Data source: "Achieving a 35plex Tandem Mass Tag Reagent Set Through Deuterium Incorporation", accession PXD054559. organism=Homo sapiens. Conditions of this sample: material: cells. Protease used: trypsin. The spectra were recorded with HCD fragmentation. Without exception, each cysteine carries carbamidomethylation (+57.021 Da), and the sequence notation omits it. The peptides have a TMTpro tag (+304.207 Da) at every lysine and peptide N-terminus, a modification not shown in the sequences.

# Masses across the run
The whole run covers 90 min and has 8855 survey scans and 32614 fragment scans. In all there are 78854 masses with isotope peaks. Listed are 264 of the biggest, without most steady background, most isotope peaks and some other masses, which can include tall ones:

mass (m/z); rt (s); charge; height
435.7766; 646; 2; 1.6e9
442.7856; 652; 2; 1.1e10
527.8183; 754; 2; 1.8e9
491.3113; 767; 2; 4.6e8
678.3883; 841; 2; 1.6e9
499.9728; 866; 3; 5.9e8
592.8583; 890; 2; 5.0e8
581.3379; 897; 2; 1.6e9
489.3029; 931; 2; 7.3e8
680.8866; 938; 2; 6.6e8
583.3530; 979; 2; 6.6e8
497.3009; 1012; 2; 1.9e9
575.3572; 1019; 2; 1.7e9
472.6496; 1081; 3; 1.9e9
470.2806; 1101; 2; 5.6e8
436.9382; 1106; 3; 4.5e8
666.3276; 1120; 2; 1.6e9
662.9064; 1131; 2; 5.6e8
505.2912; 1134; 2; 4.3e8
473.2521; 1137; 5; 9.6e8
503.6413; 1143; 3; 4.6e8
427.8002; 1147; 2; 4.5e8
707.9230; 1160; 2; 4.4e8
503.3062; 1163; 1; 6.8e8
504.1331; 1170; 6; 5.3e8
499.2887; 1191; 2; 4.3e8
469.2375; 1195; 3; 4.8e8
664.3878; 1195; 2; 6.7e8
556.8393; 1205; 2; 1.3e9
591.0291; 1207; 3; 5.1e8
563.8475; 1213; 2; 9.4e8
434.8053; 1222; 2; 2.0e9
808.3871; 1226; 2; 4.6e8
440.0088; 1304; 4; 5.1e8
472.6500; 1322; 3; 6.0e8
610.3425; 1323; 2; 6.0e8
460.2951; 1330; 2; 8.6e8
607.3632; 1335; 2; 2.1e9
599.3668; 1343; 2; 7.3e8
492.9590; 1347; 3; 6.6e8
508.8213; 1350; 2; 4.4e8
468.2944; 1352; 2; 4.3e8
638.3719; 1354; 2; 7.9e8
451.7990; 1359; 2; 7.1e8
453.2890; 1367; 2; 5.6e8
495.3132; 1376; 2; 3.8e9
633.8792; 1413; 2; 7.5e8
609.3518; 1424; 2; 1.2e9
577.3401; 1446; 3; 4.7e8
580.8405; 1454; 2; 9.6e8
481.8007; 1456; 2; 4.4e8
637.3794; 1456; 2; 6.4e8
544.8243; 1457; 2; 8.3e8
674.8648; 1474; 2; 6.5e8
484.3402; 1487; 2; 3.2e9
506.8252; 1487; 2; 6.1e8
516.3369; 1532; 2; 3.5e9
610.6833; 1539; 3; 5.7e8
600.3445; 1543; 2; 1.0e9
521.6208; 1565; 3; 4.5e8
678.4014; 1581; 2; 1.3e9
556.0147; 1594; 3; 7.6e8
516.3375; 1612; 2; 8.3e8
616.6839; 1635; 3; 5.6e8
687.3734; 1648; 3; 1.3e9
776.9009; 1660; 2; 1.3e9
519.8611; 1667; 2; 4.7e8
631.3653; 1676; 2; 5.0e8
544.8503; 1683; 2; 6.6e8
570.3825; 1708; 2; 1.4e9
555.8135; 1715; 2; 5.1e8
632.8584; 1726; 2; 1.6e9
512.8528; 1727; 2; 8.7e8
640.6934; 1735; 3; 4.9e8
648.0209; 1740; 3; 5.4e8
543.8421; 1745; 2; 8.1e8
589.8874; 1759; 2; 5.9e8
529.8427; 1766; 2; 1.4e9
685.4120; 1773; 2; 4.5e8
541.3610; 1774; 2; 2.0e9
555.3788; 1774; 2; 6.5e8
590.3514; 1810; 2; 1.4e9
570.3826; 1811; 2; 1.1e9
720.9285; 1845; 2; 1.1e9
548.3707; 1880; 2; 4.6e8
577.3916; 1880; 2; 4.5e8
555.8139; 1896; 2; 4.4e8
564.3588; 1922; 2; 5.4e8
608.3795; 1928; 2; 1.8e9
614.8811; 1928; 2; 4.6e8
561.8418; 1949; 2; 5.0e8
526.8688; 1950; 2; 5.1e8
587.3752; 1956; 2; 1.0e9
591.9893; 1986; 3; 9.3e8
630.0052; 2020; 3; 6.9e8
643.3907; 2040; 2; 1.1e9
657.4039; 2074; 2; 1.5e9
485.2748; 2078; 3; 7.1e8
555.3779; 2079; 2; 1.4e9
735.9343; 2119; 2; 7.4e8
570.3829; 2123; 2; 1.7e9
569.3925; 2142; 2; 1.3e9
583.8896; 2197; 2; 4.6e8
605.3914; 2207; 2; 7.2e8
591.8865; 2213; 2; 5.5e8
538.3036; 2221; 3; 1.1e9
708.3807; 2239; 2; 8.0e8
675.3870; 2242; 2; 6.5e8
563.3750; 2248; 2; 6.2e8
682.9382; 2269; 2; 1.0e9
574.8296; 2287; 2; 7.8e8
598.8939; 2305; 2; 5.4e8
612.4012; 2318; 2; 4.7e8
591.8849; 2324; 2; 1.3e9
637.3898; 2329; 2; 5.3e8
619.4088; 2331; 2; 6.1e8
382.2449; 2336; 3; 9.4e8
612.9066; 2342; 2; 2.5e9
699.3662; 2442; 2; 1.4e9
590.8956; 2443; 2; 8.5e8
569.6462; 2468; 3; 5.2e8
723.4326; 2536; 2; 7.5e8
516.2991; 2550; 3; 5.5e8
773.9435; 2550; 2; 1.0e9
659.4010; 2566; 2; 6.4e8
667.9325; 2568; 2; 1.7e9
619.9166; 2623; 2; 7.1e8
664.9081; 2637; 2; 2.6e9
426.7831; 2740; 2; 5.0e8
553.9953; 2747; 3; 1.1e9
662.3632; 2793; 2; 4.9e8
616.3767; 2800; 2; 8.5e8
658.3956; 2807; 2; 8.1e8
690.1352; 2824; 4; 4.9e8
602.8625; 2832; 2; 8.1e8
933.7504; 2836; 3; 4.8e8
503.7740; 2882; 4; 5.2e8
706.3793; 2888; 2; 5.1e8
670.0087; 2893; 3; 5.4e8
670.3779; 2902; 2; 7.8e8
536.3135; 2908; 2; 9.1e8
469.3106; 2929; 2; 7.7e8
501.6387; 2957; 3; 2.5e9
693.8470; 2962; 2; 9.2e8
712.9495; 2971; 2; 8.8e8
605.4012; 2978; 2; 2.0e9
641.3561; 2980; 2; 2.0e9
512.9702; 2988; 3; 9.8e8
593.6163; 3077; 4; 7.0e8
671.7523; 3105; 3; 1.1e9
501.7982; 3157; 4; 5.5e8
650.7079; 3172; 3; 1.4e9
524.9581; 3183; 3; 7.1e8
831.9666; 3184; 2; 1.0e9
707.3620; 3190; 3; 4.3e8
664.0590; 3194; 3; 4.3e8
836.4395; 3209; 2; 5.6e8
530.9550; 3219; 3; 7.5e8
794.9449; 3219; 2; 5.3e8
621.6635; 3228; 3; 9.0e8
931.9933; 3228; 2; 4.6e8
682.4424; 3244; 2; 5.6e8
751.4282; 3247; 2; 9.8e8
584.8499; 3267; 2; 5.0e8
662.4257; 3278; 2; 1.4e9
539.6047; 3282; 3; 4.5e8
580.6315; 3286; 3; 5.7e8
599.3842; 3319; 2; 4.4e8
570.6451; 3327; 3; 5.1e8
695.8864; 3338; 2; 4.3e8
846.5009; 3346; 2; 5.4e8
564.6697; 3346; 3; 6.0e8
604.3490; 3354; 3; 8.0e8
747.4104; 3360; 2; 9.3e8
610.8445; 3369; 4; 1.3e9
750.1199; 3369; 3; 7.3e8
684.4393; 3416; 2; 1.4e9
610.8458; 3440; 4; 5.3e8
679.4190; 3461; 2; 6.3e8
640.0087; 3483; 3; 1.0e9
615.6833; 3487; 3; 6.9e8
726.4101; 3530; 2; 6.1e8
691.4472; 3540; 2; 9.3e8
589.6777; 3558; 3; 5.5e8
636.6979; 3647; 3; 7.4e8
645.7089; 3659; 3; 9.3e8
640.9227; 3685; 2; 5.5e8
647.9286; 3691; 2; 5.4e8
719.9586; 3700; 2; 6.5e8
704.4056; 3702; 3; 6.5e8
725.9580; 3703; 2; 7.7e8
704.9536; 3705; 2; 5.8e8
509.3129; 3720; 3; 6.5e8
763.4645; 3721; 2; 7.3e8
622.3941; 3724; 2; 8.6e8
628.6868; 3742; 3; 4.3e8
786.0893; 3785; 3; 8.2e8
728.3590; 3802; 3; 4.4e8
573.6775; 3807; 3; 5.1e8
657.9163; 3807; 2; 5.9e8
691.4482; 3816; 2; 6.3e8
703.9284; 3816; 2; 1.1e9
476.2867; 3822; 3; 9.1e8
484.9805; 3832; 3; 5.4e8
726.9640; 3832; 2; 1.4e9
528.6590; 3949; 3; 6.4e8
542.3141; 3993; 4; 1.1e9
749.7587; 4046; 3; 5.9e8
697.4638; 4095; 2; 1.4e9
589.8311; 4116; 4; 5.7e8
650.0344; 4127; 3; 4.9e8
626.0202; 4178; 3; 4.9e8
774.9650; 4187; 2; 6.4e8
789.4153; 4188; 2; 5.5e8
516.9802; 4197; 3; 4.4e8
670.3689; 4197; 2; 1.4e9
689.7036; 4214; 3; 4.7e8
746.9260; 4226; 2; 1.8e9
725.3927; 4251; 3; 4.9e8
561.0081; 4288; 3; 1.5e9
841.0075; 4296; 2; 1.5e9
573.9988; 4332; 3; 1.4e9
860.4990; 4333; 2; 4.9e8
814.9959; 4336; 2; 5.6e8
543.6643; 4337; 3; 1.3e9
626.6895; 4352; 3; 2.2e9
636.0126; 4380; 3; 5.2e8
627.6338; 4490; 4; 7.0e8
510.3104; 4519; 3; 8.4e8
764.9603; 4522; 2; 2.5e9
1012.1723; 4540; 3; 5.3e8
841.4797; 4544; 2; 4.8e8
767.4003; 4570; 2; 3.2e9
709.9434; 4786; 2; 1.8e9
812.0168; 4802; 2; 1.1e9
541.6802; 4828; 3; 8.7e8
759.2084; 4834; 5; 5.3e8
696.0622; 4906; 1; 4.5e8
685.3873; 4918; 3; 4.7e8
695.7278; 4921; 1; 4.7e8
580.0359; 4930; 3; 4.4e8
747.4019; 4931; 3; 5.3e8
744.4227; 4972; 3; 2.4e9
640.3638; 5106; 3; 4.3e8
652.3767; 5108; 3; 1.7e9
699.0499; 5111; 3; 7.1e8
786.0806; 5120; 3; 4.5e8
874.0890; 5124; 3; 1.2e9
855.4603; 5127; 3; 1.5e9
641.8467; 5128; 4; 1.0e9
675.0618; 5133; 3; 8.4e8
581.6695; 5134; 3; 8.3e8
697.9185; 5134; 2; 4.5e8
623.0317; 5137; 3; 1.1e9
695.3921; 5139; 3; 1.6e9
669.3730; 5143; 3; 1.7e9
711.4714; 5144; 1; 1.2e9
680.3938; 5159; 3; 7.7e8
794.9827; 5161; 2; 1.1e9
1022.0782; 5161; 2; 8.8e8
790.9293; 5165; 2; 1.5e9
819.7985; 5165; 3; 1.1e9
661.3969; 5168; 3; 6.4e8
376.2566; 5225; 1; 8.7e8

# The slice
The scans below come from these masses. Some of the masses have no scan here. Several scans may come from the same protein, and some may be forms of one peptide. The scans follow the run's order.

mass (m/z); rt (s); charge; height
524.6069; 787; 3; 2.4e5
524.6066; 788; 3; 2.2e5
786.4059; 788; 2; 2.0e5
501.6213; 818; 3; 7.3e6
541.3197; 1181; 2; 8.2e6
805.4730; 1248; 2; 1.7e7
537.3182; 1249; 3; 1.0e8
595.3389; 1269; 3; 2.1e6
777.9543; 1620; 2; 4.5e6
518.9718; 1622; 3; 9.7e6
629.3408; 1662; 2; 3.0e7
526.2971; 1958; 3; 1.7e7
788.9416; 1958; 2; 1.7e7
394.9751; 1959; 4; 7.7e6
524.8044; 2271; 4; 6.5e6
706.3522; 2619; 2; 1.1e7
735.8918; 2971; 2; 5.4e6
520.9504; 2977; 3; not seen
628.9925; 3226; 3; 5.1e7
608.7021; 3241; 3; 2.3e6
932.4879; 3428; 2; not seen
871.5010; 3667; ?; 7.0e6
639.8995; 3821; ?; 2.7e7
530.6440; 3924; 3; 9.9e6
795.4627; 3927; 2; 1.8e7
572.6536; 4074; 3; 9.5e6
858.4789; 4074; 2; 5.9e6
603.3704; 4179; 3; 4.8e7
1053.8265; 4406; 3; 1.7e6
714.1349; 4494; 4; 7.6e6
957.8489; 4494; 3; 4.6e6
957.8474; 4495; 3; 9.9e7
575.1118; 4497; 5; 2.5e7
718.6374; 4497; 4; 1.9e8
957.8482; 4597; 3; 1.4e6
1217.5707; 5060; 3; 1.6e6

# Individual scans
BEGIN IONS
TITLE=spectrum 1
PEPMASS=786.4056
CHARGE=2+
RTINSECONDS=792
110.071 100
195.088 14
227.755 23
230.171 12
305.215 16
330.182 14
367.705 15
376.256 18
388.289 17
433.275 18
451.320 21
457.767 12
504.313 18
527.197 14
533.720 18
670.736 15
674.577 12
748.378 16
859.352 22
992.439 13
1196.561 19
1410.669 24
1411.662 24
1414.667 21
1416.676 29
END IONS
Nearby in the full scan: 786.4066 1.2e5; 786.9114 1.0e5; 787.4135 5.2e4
Fragment ions: 451.320: y1, 1196.561: y8, 376.256: b1, 433.275: b2, 504.313: b3, 748.378: b5, 992.439: b7, 305.215: intact tag
Plausible peptides:
1. AGAEDDEEK (98%)

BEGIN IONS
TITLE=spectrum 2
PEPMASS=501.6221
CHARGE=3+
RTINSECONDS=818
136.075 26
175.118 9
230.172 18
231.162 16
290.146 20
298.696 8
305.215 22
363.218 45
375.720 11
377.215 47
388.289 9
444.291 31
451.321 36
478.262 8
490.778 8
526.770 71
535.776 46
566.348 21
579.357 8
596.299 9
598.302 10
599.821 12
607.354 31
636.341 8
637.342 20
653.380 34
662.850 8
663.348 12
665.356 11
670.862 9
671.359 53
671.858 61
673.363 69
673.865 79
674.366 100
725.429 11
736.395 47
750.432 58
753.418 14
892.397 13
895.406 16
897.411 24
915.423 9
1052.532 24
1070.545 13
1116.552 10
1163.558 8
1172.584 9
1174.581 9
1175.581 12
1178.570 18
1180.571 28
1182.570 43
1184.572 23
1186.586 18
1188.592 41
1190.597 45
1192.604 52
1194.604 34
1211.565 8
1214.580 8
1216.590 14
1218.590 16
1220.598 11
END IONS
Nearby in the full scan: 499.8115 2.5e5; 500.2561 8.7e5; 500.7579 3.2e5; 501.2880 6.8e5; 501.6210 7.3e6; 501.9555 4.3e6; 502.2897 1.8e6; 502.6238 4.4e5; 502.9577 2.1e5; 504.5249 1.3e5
Fragment ions: 451.321: y1, 566.348: y2, 653.380: y3, 750.432: y4, 375.720: y4++, 231.162: b1++, 753.418: b3, 377.215: b3++, 1052.532: b6, 526.770: b6++, 607.354: b2-NH3, 736.395: b3-NH3, 725.429: a3, 136.075: imm Y, 305.215: intact tag
Plausible peptides:
1. RYEPSDK (99%)

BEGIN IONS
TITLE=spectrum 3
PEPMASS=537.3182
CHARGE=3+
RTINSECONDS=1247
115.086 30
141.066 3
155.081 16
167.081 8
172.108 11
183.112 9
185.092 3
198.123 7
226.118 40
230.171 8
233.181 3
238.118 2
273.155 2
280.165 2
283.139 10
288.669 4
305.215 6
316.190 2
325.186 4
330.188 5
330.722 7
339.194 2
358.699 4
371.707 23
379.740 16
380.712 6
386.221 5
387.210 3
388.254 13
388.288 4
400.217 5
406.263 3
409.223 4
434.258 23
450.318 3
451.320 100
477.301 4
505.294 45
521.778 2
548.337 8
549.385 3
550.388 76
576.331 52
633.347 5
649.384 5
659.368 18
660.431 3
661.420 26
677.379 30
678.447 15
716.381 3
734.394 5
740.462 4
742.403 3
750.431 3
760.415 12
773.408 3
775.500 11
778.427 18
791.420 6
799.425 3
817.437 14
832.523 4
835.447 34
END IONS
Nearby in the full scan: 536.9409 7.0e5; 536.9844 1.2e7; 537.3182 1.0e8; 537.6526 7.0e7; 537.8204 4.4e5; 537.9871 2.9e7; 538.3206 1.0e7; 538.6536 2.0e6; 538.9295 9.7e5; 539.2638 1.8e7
Fragment ions: 451.320: y1, 550.388: y2, 678.447: y3, 775.500: y4, 388.254: y4++, 832.523: y5, 434.258: b1, 505.294: b2, 576.331: b3, 677.379: b4, 778.427: b5, 835.447: b6, 661.420: y3-NH3, 379.740: y4-NH3++, 659.368: b4-H2O, 760.415: b5-H2O, 817.437: b6-H2O, 406.263: a1, 477.301: a2, 548.337: a3, 649.384: a4, 750.431: a5, 155.081: GP internal, 198.123: PQ-CO internal, 226.118: PQ internal, 283.139: GPQ internal, 325.186: PQV internal, 305.215: intact tag
Plausible peptides:
1. EAATTGPQVK (99%)

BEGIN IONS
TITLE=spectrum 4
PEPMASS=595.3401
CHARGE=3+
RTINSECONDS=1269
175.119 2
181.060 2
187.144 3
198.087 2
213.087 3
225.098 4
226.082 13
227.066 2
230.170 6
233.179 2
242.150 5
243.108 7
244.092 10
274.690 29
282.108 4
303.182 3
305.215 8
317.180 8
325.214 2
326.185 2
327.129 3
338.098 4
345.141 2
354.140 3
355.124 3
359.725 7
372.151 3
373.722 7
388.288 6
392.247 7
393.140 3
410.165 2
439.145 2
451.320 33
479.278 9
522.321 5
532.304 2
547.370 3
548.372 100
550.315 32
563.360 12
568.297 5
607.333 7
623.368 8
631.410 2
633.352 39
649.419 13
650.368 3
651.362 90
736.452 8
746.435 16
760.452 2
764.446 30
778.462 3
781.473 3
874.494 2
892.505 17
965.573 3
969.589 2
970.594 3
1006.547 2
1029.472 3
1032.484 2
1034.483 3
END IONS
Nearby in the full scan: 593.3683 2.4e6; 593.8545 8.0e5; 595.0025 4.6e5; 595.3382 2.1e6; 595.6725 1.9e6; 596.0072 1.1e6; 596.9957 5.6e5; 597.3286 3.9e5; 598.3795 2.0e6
Fragment ions: 451.320: y1, 548.372: y2, 274.690: y2++, 649.419: y3, 325.214: y3++, 778.462: y4, 392.247: b1, 479.278: b2, 550.315: b3, 651.362: b4, 764.446: b5, 892.505: b6, 1006.547: b7, 631.410: y3-H2O, 760.452: y4-H2O, 532.304: b3-H2O, 633.352: b4-H2O, 746.435: b5-H2O, 874.494: b6-H2O, 522.321: a3, 623.368: a4, 736.452: a5, 226.082: NE-H2O internal, 242.150: IQ internal, 243.108: QN internal, 244.092: NE internal, 327.129: NET-H2O internal, 345.141: NET internal, 354.140: QNE-H2O internal, 372.151: QNE internal, 305.215: intact tag
Plausible peptides:
1. SSATIQNETPK (99%)

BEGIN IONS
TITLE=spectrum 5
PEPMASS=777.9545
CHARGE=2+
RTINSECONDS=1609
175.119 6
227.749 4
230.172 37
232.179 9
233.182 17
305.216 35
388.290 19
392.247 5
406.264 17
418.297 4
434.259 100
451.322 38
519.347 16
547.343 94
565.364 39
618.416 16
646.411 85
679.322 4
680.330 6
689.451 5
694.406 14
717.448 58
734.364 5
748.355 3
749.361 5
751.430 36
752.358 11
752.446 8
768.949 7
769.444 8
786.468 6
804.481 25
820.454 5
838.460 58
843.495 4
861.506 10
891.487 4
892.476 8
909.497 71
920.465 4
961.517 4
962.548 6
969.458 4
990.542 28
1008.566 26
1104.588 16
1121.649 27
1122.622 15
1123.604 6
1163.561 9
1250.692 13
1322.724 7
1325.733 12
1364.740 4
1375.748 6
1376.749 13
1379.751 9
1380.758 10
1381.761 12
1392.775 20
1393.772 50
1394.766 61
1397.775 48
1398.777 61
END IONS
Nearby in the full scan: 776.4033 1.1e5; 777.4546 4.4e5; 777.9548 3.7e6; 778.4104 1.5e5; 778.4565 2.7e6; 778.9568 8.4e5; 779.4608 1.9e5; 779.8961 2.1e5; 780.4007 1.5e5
Fragment ions: 451.322: y1, 565.364: y2, 694.406: y3, 751.430: y4, 838.460: y5, 909.497: y6, 1008.566: y7, 1121.649: y8, 434.259: b1, 547.343: b2, 646.411: b3, 717.448: b4, 804.481: b5, 861.506: b6, 990.542: b7, 1104.588: b8, 820.454: y5-H2O, 891.487: y6-H2O, 892.476: y6-NH3, 786.468: b5-H2O, 843.495: b6-H2O, 406.264: a1, 519.347: a2, 618.416: a3, 689.451: a4, 962.548: a7, 768.949: parent-H2O++, 769.444: parent-NH3++, 305.216: intact tag
Plausible peptides:
1. ELVASGENK (99%)

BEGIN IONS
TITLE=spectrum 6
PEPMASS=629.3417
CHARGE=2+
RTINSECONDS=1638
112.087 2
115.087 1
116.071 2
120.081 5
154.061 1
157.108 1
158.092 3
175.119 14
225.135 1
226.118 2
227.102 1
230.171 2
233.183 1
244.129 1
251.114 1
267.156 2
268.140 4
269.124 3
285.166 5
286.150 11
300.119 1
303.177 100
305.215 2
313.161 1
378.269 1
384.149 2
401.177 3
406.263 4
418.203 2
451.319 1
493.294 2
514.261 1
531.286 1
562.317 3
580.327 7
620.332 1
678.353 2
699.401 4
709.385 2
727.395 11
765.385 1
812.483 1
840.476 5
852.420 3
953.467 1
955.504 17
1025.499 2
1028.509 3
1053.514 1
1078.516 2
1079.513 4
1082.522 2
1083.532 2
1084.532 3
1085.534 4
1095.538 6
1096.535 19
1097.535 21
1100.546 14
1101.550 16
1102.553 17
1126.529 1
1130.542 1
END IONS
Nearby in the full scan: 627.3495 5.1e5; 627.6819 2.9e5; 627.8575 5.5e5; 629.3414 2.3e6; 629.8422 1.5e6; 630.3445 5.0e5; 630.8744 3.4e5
Fragment ions: 175.119: y1, 303.177: y2, 418.203: y3, 531.286: y4, 678.353: y5, 765.385: y6, 852.420: y7, 406.263: b1, 493.294: b2, 580.327: b3, 727.395: b4, 840.476: b5, 955.504: b6, 157.108: y1-H2O, 158.092: y1-NH3, 285.166: y2-H2O, 286.150: y2-NH3, 401.177: y3-NH3, 514.261: y4-NH3, 562.317: b3-H2O, 709.385: b4-H2O, 378.269: a1, 699.401: a4, 812.483: a5, 620.332: parent-H2O++, 112.087: imm R-NH3, 120.081: imm F, 305.215: intact tag
Plausible peptides:
1. TSSFLDQR (99%)

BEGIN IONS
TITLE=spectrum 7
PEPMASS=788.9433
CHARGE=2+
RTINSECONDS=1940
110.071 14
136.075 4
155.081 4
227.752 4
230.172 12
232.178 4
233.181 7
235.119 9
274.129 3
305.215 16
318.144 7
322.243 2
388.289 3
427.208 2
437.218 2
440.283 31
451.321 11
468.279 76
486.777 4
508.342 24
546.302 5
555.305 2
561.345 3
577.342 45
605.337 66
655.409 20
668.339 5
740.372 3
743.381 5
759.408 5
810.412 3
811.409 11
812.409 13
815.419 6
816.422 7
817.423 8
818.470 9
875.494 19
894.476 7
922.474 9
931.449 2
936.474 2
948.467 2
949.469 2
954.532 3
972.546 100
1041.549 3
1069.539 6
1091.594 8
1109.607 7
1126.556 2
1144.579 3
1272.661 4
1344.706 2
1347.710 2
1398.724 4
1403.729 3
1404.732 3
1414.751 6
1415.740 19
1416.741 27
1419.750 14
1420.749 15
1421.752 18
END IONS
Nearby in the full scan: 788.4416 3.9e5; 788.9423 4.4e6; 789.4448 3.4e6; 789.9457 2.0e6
Fragment ions: 451.321: y1, 508.342: y2, 655.409: y3, 818.470: y4, 875.494: y5, 972.546: y6, 486.777: y6++, 1109.607: y7, 555.305: y7++, 468.279: b1, 605.337: b2, 759.408: b4, 922.474: b5, 1069.539: b6, 1126.556: b7, 440.283: a1, 577.342: a2, 894.476: a5, 1041.549: a6, 155.081: PG internal, 235.119: HP internal, 318.144: PGY internal, 110.071: imm H, 136.075: imm Y, 305.215: intact tag
Plausible peptides:
1. YHPGYFGK (99%)

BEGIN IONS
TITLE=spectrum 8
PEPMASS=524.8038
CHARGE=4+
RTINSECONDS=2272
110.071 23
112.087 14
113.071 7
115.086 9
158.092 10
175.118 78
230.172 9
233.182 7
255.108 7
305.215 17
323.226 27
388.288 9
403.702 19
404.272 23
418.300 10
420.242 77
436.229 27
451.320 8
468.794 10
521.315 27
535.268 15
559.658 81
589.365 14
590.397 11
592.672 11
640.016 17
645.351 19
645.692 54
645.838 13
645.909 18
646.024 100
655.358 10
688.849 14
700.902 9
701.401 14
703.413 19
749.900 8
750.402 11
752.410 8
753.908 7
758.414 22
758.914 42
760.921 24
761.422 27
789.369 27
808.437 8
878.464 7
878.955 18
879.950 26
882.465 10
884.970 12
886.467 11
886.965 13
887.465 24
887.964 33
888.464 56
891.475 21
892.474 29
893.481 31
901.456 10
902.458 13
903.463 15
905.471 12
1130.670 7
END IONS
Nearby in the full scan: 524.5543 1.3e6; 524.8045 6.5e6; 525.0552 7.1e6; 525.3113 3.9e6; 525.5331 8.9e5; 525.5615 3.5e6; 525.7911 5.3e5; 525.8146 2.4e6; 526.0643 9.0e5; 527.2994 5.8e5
Fragment ions: 175.118: y1, 404.272: y4++, 468.794: y5++, 589.365: y7++, 645.909: y8++, 703.413: y9++, 521.315: y10+++, 559.658: y11+++, 420.242: b1, 535.268: b2, 403.702: b4++, 688.849: b9++, 158.092: y1-NH3, 590.397: y2-NH3, 789.369: b4-NH3, 902.458: b5-NH3, 112.087: imm R-NH3, 305.215: intact tag, 903.463: b5-NH3 isotope
Plausible peptides:
1. DDRDLQIESLKR (99%)

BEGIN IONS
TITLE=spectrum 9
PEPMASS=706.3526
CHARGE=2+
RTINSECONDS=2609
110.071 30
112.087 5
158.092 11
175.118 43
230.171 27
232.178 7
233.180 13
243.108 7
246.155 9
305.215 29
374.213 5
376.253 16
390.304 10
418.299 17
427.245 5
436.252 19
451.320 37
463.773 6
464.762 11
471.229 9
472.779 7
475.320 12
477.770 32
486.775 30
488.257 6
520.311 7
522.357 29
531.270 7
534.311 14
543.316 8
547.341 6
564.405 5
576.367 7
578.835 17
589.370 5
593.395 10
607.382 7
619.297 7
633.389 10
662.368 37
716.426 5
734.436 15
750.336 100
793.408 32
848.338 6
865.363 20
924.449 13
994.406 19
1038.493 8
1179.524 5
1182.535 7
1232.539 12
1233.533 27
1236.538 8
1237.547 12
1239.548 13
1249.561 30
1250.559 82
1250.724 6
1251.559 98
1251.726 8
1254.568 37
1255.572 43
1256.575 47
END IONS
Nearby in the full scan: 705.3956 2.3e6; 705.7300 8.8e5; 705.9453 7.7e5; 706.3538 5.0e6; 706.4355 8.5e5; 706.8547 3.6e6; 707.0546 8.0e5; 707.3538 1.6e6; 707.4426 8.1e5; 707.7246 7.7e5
Fragment ions: 175.118: y1, 246.155: y2, 374.213: y3, 488.257: y4, 619.297: y5, 750.336: y6, 865.363: y7, 994.406: y8, 418.299: b1, 547.341: b2, 662.368: b3, 793.408: b4, 924.449: b5, 1038.493: b6, 158.092: y1-NH3, 471.229: y4-NH3, 848.338: y7-NH3, 390.304: a1, 112.087: imm R-NH3, 305.215: intact tag
Plausible peptides:
1. IEDMMNQAR (99%)

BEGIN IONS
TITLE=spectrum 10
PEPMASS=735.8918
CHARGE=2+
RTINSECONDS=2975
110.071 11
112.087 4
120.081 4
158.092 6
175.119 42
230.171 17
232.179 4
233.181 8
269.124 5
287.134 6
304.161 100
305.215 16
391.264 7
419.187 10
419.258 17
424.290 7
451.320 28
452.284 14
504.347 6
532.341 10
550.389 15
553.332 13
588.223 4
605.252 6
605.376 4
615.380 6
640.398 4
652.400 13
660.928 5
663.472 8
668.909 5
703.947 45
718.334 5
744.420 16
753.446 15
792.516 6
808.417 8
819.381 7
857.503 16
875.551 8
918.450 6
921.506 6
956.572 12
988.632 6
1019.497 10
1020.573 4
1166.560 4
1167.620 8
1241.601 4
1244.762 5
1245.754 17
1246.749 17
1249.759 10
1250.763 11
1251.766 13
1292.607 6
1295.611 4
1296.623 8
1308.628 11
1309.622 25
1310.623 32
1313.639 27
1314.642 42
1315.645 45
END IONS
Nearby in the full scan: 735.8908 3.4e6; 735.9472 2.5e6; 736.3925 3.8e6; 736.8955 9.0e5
Fragment ions: 175.119: y1, 304.161: y2, 419.187: y3, 605.252: y5, 718.334: y6, 819.381: y7, 918.450: y8, 1019.497: y9, 452.284: b1, 553.332: b2, 652.400: b3, 753.446: b4, 1167.620: b8, 158.092: y1-NH3, 287.134: y2-NH3, 588.223: y5-NH3, 424.290: a1, 112.087: imm R-NH3, 120.081: imm F, 305.215: intact tag
Plausible peptides:
1. FTVTIGEDER (99%)

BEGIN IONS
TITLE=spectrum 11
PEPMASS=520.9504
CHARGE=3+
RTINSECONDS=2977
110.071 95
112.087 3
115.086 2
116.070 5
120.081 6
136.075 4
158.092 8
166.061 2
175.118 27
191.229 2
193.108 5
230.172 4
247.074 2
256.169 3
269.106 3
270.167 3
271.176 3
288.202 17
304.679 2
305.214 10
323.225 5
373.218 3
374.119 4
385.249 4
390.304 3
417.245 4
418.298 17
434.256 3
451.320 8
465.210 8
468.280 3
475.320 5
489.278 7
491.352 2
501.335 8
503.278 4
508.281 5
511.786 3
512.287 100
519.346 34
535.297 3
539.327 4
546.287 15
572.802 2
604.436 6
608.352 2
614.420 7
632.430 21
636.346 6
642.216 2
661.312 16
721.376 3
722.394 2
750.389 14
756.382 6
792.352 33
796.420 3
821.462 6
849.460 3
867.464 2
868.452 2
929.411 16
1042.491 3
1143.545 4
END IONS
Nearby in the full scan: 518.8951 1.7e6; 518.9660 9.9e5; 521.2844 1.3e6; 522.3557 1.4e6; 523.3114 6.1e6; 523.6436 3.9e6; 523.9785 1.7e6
Fragment ions: 175.118: y1, 288.202: y2, 417.245: y3, 546.287: y4, 661.312: y5, 792.352: y6, 929.411: y7, 465.210: y7++, 1042.491: y8, 1143.545: y9, 418.298: b1, 519.346: b2, 632.430: b3, 385.249: b4++, 508.281: b6++, 572.802: b7++, 158.092: y1-NH3, 271.176: y2-NH3, 501.335: b2-H2O, 614.420: b3-H2O, 390.304: a1, 491.352: a2, 604.436: a3, 247.074: MD internal, 269.106: HM internal, 374.119: DEE internal, 110.071: imm H, 112.087: imm R-NH3, 305.214: intact tag
Plausible peptides:
1. LTIHMDEELR (99%)

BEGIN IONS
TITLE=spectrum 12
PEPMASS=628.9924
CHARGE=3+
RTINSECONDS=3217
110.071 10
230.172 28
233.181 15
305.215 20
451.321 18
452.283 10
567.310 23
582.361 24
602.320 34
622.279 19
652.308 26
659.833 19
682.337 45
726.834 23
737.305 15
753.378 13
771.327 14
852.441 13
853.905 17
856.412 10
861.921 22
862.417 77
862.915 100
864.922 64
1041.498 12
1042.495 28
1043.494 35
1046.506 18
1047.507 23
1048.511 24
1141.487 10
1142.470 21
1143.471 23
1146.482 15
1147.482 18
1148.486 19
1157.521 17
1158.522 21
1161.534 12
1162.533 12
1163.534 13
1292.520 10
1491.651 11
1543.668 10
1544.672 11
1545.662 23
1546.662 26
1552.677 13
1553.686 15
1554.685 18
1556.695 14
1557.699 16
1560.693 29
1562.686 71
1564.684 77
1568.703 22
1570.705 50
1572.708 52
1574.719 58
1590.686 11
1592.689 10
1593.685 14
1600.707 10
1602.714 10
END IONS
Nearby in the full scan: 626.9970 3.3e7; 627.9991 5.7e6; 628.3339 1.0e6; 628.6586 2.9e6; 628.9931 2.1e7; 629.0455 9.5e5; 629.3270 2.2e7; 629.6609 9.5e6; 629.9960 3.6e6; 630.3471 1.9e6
Fragment ions: 451.321: y1, 582.361: y2, 602.320: y8++, 659.833: y9++, 452.283: b1, 567.310: b2, 682.337: b3, 753.378: b4, 852.441: b5, 305.215: intact tag
Plausible peptides:
1. FDDAVVQSDMK with a sodium ion in place of a proton (+21.982 Da); the site is not settled (40%)

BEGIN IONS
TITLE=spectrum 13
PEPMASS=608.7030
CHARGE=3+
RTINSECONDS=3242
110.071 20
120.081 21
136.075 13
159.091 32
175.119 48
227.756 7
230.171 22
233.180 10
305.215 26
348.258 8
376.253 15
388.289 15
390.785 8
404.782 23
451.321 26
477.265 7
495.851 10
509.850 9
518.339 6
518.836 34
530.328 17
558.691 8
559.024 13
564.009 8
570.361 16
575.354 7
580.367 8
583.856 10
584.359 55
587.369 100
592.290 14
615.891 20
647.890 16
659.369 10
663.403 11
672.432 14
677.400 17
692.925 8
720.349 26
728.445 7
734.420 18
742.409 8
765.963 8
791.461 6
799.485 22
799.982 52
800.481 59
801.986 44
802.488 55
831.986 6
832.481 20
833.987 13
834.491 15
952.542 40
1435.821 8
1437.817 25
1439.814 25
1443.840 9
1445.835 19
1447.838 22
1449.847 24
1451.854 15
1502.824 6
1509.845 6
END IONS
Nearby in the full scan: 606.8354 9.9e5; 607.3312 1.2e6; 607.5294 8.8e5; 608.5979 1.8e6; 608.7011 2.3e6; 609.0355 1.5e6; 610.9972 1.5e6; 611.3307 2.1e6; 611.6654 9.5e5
Fragment ions: 175.119: y1, 530.328: y4, 659.369: y5, 376.253: b1, 404.782: b2++, 509.850: b4++, 647.890: b6++, 742.409: y6-CH4SO, 952.542: y8-CH4SO, 348.258: a1, 587.369: parent-CH4SO+++, 305.215: intact tag
Plausible peptides:
1. AKPLM[Oxidation]ELIER (90%)

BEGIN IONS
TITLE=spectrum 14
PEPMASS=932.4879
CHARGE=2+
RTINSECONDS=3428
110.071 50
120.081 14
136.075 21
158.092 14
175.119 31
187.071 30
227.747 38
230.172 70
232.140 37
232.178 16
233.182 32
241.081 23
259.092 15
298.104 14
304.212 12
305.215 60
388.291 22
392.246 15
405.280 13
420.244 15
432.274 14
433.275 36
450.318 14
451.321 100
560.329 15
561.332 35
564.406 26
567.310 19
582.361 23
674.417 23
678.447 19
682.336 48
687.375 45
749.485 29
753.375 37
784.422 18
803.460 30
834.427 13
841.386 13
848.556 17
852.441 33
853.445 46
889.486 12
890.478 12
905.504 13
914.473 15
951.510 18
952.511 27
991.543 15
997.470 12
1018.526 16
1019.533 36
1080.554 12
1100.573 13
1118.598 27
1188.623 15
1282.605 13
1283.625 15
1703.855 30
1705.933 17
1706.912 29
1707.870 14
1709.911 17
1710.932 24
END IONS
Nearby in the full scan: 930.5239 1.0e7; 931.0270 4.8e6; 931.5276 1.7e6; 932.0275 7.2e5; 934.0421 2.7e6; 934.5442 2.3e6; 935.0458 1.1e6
Fragment ions: 451.321: y1, 582.361: y2, 784.422: y4, 567.310: b2, 682.336: b3, 753.375: b4, 852.441: b5, 951.510: b6, 1080.554: b7, 1282.605: b9, 834.427: b5-H2O, 120.081: imm F, 305.215: intact tag
Plausible peptides:
1. FDDAVVQ[Deamidated]SDMK (98%)

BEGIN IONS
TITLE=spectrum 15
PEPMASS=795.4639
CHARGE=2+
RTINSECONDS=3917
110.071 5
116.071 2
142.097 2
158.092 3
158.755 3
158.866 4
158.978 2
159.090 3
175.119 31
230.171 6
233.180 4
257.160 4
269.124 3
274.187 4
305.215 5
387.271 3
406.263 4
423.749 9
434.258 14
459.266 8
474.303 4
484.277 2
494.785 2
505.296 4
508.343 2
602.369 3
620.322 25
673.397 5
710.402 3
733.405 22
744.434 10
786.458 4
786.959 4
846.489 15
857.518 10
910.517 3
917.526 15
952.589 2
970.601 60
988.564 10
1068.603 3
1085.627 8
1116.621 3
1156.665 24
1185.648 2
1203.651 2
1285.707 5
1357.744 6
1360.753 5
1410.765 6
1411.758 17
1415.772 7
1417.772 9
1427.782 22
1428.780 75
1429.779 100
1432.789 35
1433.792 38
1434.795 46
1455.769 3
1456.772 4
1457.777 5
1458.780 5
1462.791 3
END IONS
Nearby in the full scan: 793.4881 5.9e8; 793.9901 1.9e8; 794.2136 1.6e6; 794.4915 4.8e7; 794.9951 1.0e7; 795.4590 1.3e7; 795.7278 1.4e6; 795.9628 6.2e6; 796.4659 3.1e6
Fragment ions: 175.119: y1, 274.187: y2, 387.271: y3, 474.303: y4, 673.397: y6, 744.434: y7, 857.518: y8, 970.601: y9, 1085.627: y10, 1156.665: y11, 434.258: b1, 505.296: b2, 620.322: b3, 733.405: b4, 846.489: b5, 917.526: b6, 988.564: b7, 1116.621: b8, 1203.651: b9, 158.092: y1-NH3, 257.160: y2-NH3, 952.589: y9-H2O, 1068.603: y10-NH3, 1185.648: b9-H2O, 406.263: a1, 786.458: parent-H2O++, 305.215: intact tag, 786.959: parent-H2O++ isotope
Plausible peptides:
1. EADLLAAQSLVR (99%)

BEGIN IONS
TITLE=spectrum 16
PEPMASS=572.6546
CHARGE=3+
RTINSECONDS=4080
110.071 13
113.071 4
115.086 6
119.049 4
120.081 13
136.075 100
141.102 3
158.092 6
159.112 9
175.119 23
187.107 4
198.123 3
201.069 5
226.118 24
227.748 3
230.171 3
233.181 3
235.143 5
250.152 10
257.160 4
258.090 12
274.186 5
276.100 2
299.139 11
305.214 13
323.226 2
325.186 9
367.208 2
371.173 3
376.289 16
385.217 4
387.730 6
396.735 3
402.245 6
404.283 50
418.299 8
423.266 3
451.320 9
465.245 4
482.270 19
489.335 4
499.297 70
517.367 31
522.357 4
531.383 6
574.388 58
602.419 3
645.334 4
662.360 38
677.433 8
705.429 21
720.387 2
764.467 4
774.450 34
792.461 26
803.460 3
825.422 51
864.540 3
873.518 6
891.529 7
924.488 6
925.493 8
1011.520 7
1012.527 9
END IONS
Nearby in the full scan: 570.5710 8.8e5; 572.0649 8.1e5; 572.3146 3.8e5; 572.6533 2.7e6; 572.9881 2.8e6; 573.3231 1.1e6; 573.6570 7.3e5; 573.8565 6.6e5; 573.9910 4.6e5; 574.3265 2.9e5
Fragment ions: 175.119: y1, 274.186: y2, 402.245: y3, 499.297: y4, 250.152: y4++, 662.360: y5, 825.422: y6, 924.488: y7, 1011.520: y8, 404.283: b1, 517.367: b2, 574.388: b3, 705.429: b4, 792.461: b5, 891.529: b6, 158.092: y1-NH3, 257.160: y2-NH3, 385.217: y3-NH3, 482.270: y4-NH3, 645.334: y5-NH3, 774.450: b5-H2O, 873.518: b6-H2O, 376.289: a1, 677.433: a4, 764.467: a5, 159.112: SV-CO internal, 187.107: SV internal, 198.123: PQ-CO internal, 226.118: PQ internal, 258.090: GMS-H2O internal, 276.100: GMS internal, 325.186: PQV internal, 136.075: imm Y, 305.214: intact tag, 1012.527: y8 isotope
Plausible peptides:
1. VIGMSVYYPQVR (99%)

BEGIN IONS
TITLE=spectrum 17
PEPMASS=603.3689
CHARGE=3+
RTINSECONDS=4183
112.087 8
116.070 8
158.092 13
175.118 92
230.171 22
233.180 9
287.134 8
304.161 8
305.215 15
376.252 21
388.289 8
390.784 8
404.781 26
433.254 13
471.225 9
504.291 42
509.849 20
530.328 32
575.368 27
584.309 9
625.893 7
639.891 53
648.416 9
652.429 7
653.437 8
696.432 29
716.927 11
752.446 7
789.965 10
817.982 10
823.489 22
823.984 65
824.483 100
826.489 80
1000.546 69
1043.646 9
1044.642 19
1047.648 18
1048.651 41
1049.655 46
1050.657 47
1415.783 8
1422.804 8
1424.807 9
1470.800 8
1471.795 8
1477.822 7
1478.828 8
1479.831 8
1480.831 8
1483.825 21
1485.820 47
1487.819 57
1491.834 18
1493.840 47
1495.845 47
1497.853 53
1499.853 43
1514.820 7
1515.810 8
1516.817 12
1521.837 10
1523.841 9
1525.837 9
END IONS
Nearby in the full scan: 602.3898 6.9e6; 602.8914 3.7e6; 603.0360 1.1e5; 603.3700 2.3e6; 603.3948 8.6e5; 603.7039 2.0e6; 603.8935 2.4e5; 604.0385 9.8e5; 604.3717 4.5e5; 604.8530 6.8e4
Relative to scan 13, the neutral mass is about 16.00 Da lighter. The peaks in common include that scan's b1, b2++, b4++, y1 and y4. Moved by the same mass, divided by the ion's charge: that scan's b6++ to 639.891.
Fragment ions: 175.118: y1, 304.161: y2, 530.328: y4, 1000.546: y8, 716.927: y9++, 376.252: b1, 404.781: b2++, 509.849: b4++, 575.368: b5++, 639.891: b6++, 696.432: b7++, 158.092: y1-NH3, 287.134: y2-NH3, 471.225: PLME internal, 584.309: PLMEL internal, 112.087: imm R-NH3, 305.215: intact tag
Plausible peptides:
1. AKPLMELIER (99%)

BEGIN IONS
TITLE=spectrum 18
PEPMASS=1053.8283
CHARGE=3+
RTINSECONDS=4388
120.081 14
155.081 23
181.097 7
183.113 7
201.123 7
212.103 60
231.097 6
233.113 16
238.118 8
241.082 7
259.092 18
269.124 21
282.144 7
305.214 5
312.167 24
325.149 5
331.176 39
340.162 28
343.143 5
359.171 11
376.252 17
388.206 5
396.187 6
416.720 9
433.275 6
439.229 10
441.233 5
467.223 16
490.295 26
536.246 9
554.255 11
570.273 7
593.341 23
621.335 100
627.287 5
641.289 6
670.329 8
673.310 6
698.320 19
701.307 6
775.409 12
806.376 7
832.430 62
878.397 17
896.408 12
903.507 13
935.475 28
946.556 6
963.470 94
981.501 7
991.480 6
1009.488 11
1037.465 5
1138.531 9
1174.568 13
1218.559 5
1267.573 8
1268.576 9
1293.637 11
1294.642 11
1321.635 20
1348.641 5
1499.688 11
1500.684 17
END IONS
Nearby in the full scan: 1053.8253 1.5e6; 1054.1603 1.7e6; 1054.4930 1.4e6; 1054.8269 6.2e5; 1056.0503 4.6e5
Fragment ions: 233.113: y2, 1218.559: y13, 1499.688: y16, 376.252: b1, 433.275: b2, 490.295: b3, 621.335: b4, 775.409: b6, 832.430: b7, 963.470: b8, 1174.568: b11, 1321.635: b12, 593.341: a4, 935.475: a8, 1293.637: a12, 212.103: PGG internal, 269.124: PGGG internal, 282.144: PPS internal, 340.162: PGGGA internal, 343.143: GGMP internal, 359.171: PGGF internal, 396.187: PPSGG internal, 441.233: PTIE internal, 467.223: PPSGGA internal, 570.273: PTIEE internal, 120.081: imm F, 305.214: intact tag, 1294.642: a12 isotope, 1500.684: y16 isotope
Plausible peptides:
1. AGGMPGGMPGGFPGGGAPPSGGASSGPTIEEVD (90%)

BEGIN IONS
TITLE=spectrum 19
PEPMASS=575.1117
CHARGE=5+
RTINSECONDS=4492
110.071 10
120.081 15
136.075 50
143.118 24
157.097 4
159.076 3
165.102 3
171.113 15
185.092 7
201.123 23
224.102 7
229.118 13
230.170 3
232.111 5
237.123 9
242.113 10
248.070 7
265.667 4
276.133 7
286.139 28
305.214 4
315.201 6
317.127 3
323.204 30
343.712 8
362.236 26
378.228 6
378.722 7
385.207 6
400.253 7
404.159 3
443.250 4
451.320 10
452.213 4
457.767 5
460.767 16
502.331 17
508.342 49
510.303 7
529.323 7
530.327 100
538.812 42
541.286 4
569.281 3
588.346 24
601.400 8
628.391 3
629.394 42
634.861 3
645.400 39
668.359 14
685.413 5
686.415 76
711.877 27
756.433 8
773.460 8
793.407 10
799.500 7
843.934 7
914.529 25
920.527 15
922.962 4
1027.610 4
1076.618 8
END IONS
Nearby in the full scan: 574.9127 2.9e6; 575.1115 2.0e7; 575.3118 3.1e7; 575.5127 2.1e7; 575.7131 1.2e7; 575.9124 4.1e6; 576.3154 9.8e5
Fragment ions: 451.320: y1, 508.342: y2, 645.400: y3, 323.204: y3++, 773.460: y4, 920.527: y5, 460.767: y5++, 510.303: y6++, 1076.618: y7, 538.812: y7++, 588.346: y8++, 668.359: y9++, 711.877: y10++, 793.407: y11++, 843.934: y12++, 922.962: y14++, 362.236: b1, 530.327: b3, 629.394: b4, 686.415: b5, 799.500: b6, 914.529: b7, 1027.610: b8, 756.433: y4-NH3, 378.722: y4-NH3++, 502.331: a3, 601.400: a4, 143.118: AV-CO internal, 157.097: VG internal, 159.076: GT internal, 171.113: AV internal, 201.123: ID-CO internal, 229.118: ID internal, 248.070: SC internal, 276.133: FQ internal, 286.139: GID internal, 317.127: CVG internal, 385.207: VGID internal, 404.159: SCVG internal, 110.071: imm H, 120.081: imm F, 136.075: imm Y, 305.214: intact tag
Plausible peptides:
1. GPAVGIDLGTTYSCVGVFQHGK (99%)

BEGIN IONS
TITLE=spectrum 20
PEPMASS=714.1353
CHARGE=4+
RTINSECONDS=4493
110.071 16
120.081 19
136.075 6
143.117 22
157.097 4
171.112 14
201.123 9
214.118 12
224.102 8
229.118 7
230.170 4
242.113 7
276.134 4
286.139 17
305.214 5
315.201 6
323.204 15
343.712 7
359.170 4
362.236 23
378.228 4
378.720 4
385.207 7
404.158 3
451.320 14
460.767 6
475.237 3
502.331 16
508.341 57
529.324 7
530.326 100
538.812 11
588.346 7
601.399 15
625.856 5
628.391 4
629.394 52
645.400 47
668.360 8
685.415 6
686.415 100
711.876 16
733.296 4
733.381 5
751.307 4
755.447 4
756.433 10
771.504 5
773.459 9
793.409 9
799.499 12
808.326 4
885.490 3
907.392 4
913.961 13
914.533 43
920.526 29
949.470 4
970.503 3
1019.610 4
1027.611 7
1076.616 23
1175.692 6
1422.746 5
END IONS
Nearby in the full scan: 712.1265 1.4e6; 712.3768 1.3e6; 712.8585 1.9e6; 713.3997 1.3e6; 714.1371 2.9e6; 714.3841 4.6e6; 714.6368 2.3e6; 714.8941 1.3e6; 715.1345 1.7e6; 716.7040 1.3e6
Fragment ions: 451.320: y1, 508.341: y2, 645.400: y3, 323.204: y3++, 773.459: y4, 920.526: y5, 460.767: y5++, 1076.616: y7, 538.812: y7++, 1175.692: y8, 588.346: y8++, 668.360: y9++, 1422.746: y10, 711.876: y10++, 793.409: y11++, 913.961: y14++, 970.503: y15++, 362.236: b1, 530.326: b3, 629.394: b4, 686.415: b5, 799.499: b6, 914.533: b7, 1027.611: b8, 755.447: y4-H2O, 756.433: y4-NH3, 378.720: y4-NH3++, 502.331: a3, 601.399: a4, 771.504: a6, 143.117: AV-CO internal, 157.097: VG internal, 171.112: AV internal, 201.123: ID-CO internal, 224.102: GTT[Dehydrated]-H2O internal, 229.118: ID internal, 242.113: GTT[Dehydrated] internal, 276.134: FQ internal, 286.139: GID internal, 385.207: VGID internal, 404.158: SCVG internal, 110.071: imm H, 120.081: imm F, 136.075: imm Y, 305.214: intact tag
Plausible peptides:
1. GPAVGIDLGTT[Dehydrated]YSCVGVFQHGK (45%)
2. GPAVGIDLGT[Dehydrated]TYSCVGVFQHGK (45%)
The doubt is over which residue is modified.

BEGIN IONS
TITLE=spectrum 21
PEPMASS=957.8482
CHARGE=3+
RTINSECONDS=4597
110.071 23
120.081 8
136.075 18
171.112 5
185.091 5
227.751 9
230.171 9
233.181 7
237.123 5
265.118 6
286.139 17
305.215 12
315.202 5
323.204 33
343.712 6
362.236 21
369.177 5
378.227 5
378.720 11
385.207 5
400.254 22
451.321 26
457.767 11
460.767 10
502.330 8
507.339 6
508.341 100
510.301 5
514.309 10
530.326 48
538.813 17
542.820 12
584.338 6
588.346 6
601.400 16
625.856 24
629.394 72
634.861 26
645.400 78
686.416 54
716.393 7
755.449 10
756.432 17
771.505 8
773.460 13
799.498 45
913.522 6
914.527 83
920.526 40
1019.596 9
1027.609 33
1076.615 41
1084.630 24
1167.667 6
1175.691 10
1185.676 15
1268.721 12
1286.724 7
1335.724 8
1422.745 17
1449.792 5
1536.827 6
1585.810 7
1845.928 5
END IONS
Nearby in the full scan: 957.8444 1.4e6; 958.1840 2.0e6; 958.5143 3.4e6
Same neutral mass as scan 19, in a different charge state, but 2 min later. The peaks in common include scan 19's y3++, y4, y5, y5++, y6++, y7, y7++ and y8++.
Fragment ions: 451.321: y1, 508.341: y2, 645.400: y3, 323.204: y3++, 773.460: y4, 920.526: y5, 460.767: y5++, 1019.596: y6, 510.301: y6++, 1076.615: y7, 538.813: y7++, 1175.691: y8, 588.346: y8++, 1335.724: y9, 1422.745: y10, 1585.810: y11, 362.236: b1, 530.326: b3, 629.394: b4, 686.416: b5, 799.498: b6, 914.527: b7, 1027.609: b8, 1084.630: b9, 1185.676: b10, 1286.724: b11, 1449.792: b12, 1536.827: b13, 755.449: y4-H2O, 756.432: y4-NH3, 378.720: y4-NH3++, 1167.667: b10-H2O, 1268.721: b11-H2O, 502.330: a3, 601.400: a4, 771.505: a6, 171.112: AV internal, 237.123: TY-CO internal, 265.118: TY internal, 286.139: GID internal, 385.207: VGID internal, 110.071: imm H, 120.081: imm F, 136.075: imm Y, 305.215: intact tag
Plausible peptides:
1. GPAVGIDLGTTYSCVGVFQHGK (99%)

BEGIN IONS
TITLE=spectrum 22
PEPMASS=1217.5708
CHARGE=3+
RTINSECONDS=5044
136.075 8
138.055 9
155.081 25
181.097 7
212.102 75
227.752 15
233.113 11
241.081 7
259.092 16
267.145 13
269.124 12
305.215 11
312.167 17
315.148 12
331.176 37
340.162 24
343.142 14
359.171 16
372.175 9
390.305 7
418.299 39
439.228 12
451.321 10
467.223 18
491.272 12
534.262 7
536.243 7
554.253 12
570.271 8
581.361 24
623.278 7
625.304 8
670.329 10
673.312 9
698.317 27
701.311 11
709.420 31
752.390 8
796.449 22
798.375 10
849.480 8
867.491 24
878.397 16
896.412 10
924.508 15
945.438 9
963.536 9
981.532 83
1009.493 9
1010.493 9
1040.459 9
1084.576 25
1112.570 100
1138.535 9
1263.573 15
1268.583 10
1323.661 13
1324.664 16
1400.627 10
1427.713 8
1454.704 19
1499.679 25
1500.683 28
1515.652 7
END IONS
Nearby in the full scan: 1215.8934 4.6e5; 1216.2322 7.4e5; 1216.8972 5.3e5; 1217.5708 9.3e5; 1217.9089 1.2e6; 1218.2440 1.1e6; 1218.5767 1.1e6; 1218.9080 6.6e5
Relative to scan 18, the neutral mass is about 491.23 Da heavier. The peaks in common include that scan's y2 and y16. Moved by the same mass: that scan's b1 to 867.491 (b5 here), b2 to 924.508 (b6 here), b3 to 981.532 (b7 here), b4 to 1112.570 (b8 here), b7 to 1323.661 (b11 here).
Fragment ions: 233.113: y2, 1499.679: y16, 418.299: b1, 581.361: b2, 709.420: b3, 796.449: b4, 867.491: b5, 924.508: b6, 981.532: b7, 1112.570: b8, 1323.661: b11, 1454.704: b12, 849.480: b5-H2O, 390.305: a1, 1084.576: a8, 212.102: PGG internal, 269.124: PGGG internal, 340.162: PGGGA internal, 343.142: GGMP internal, 359.171: PGGF internal, 372.175: IEE internal, 467.223: PPSGGA internal, 136.075: imm Y, 305.215: intact tag, 1324.664: b11 isotope, 1500.683: y16 isotope
Plausible peptides:
1. LYQSAGGMPGGMPGGFPGGGAPPSGGASSGPTIEEVD (90%)

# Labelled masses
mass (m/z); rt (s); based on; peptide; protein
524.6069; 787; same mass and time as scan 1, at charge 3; AGAEDDEEK; ZC3H18
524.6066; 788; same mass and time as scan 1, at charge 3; AGAEDDEEK; ZC3H18
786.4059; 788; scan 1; AGAEDDEEK; ZC3H18
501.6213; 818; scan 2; RYEPSDK; ZC3H18
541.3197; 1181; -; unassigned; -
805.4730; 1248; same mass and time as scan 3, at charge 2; EAATTGPQVK; ZC3H18
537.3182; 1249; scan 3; EAATTGPQVK; ZC3H18
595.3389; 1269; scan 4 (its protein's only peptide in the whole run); SSATIQNETPK; FAM76B (rests on one peptide)
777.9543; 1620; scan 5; ELVASGENK; GLS
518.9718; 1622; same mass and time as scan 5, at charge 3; ELVASGENK; GLS
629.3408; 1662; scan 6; TSSFLDQR; ECE1
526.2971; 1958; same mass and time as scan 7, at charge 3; YHPGYFGK; RPL27A
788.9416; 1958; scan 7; YHPGYFGK; RPL27A
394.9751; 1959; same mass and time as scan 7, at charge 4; YHPGYFGK; RPL27A
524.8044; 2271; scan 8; DDRDLQIESLKR; HIP1R
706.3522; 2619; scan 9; IEDMMNQAR; HIP1R
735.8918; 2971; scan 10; FTVTIGEDER; ZC3H18
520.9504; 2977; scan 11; LTIHMDEELR; FRYL
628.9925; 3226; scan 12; FDDAVVQSDMK with a sodium ion in place of a proton (+21.982 Da); the site is not settled (only a guess); HSPA8, if the peptide is right
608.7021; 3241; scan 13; AKPLM[Oxidation]ELIER; ECE1
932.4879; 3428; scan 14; FDDAVVQ[Deamidated]SDMK; HSPA8
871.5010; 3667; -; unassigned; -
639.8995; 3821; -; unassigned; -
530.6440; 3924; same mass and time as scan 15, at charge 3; EADLLAAQSLVR; HIP1R
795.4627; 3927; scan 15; EADLLAAQSLVR; HIP1R
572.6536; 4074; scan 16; VIGMSVYYPQVR; FRYL
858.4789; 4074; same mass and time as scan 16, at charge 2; VIGMSVYYPQVR; FRYL
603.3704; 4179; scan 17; AKPLMELIER; ECE1
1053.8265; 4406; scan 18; AGGMPGGMPGGFPGGGAPPSGGASSGPTIEEVD; HSPA8
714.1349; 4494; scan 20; GPAVGIDLGTT[Dehydrated]YSCVGVFQHGK (site uncertain); HSPA8
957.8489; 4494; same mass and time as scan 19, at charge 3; GPAVGIDLGTTYSCVGVFQHGK; HSPA8
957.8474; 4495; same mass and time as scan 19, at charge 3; GPAVGIDLGTTYSCVGVFQHGK; HSPA8
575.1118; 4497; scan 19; GPAVGIDLGTTYSCVGVFQHGK; HSPA8
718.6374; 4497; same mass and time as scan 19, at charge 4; GPAVGIDLGTTYSCVGVFQHGK; HSPA8
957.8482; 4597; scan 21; GPAVGIDLGTTYSCVGVFQHGK; HSPA8
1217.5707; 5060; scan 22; LYQSAGGMPGGMPGGFPGGGAPPSGGASSGPTIEEVD; HSPA8

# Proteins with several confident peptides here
- Scans 1, 2, 3 and 10: 4 peptides of Zinc finger CCCH domain-containing protein 18 (ZC3H18, Q86VM9). These scans cover residues 150-158, 330-339, 501-510 and 832-838 of its 953 residues.
- Scans 6, 13 and 17: 2 peptides of Endothelin-converting enzyme 1 (ECE1, P42892). These scans cover residues 196-205 and 402-409 of its 770 residues.
- Scans 8, 9 and 15: 3 peptides of Huntingtin-interacting protein 1-related protein (HIP1R, O75146). These scans cover residues 350-361, 567-578 and 801-809 of its 1068 residues.
- Scans 11 and 16: 2 peptides of Protein furry homolog-like (FRYL, O94915). These scans cover residues 501-512 and 584-593 of its 3013 residues.
- Scans 14, 18, 19, 20, 21 and 22: 4 peptides of Heat shock cognate 71 kDa protein (HSPA8, P11142). These scans cover residues 4-25, 78-88 and 610-646 of its 646 residues. Scan 12 may belong here too.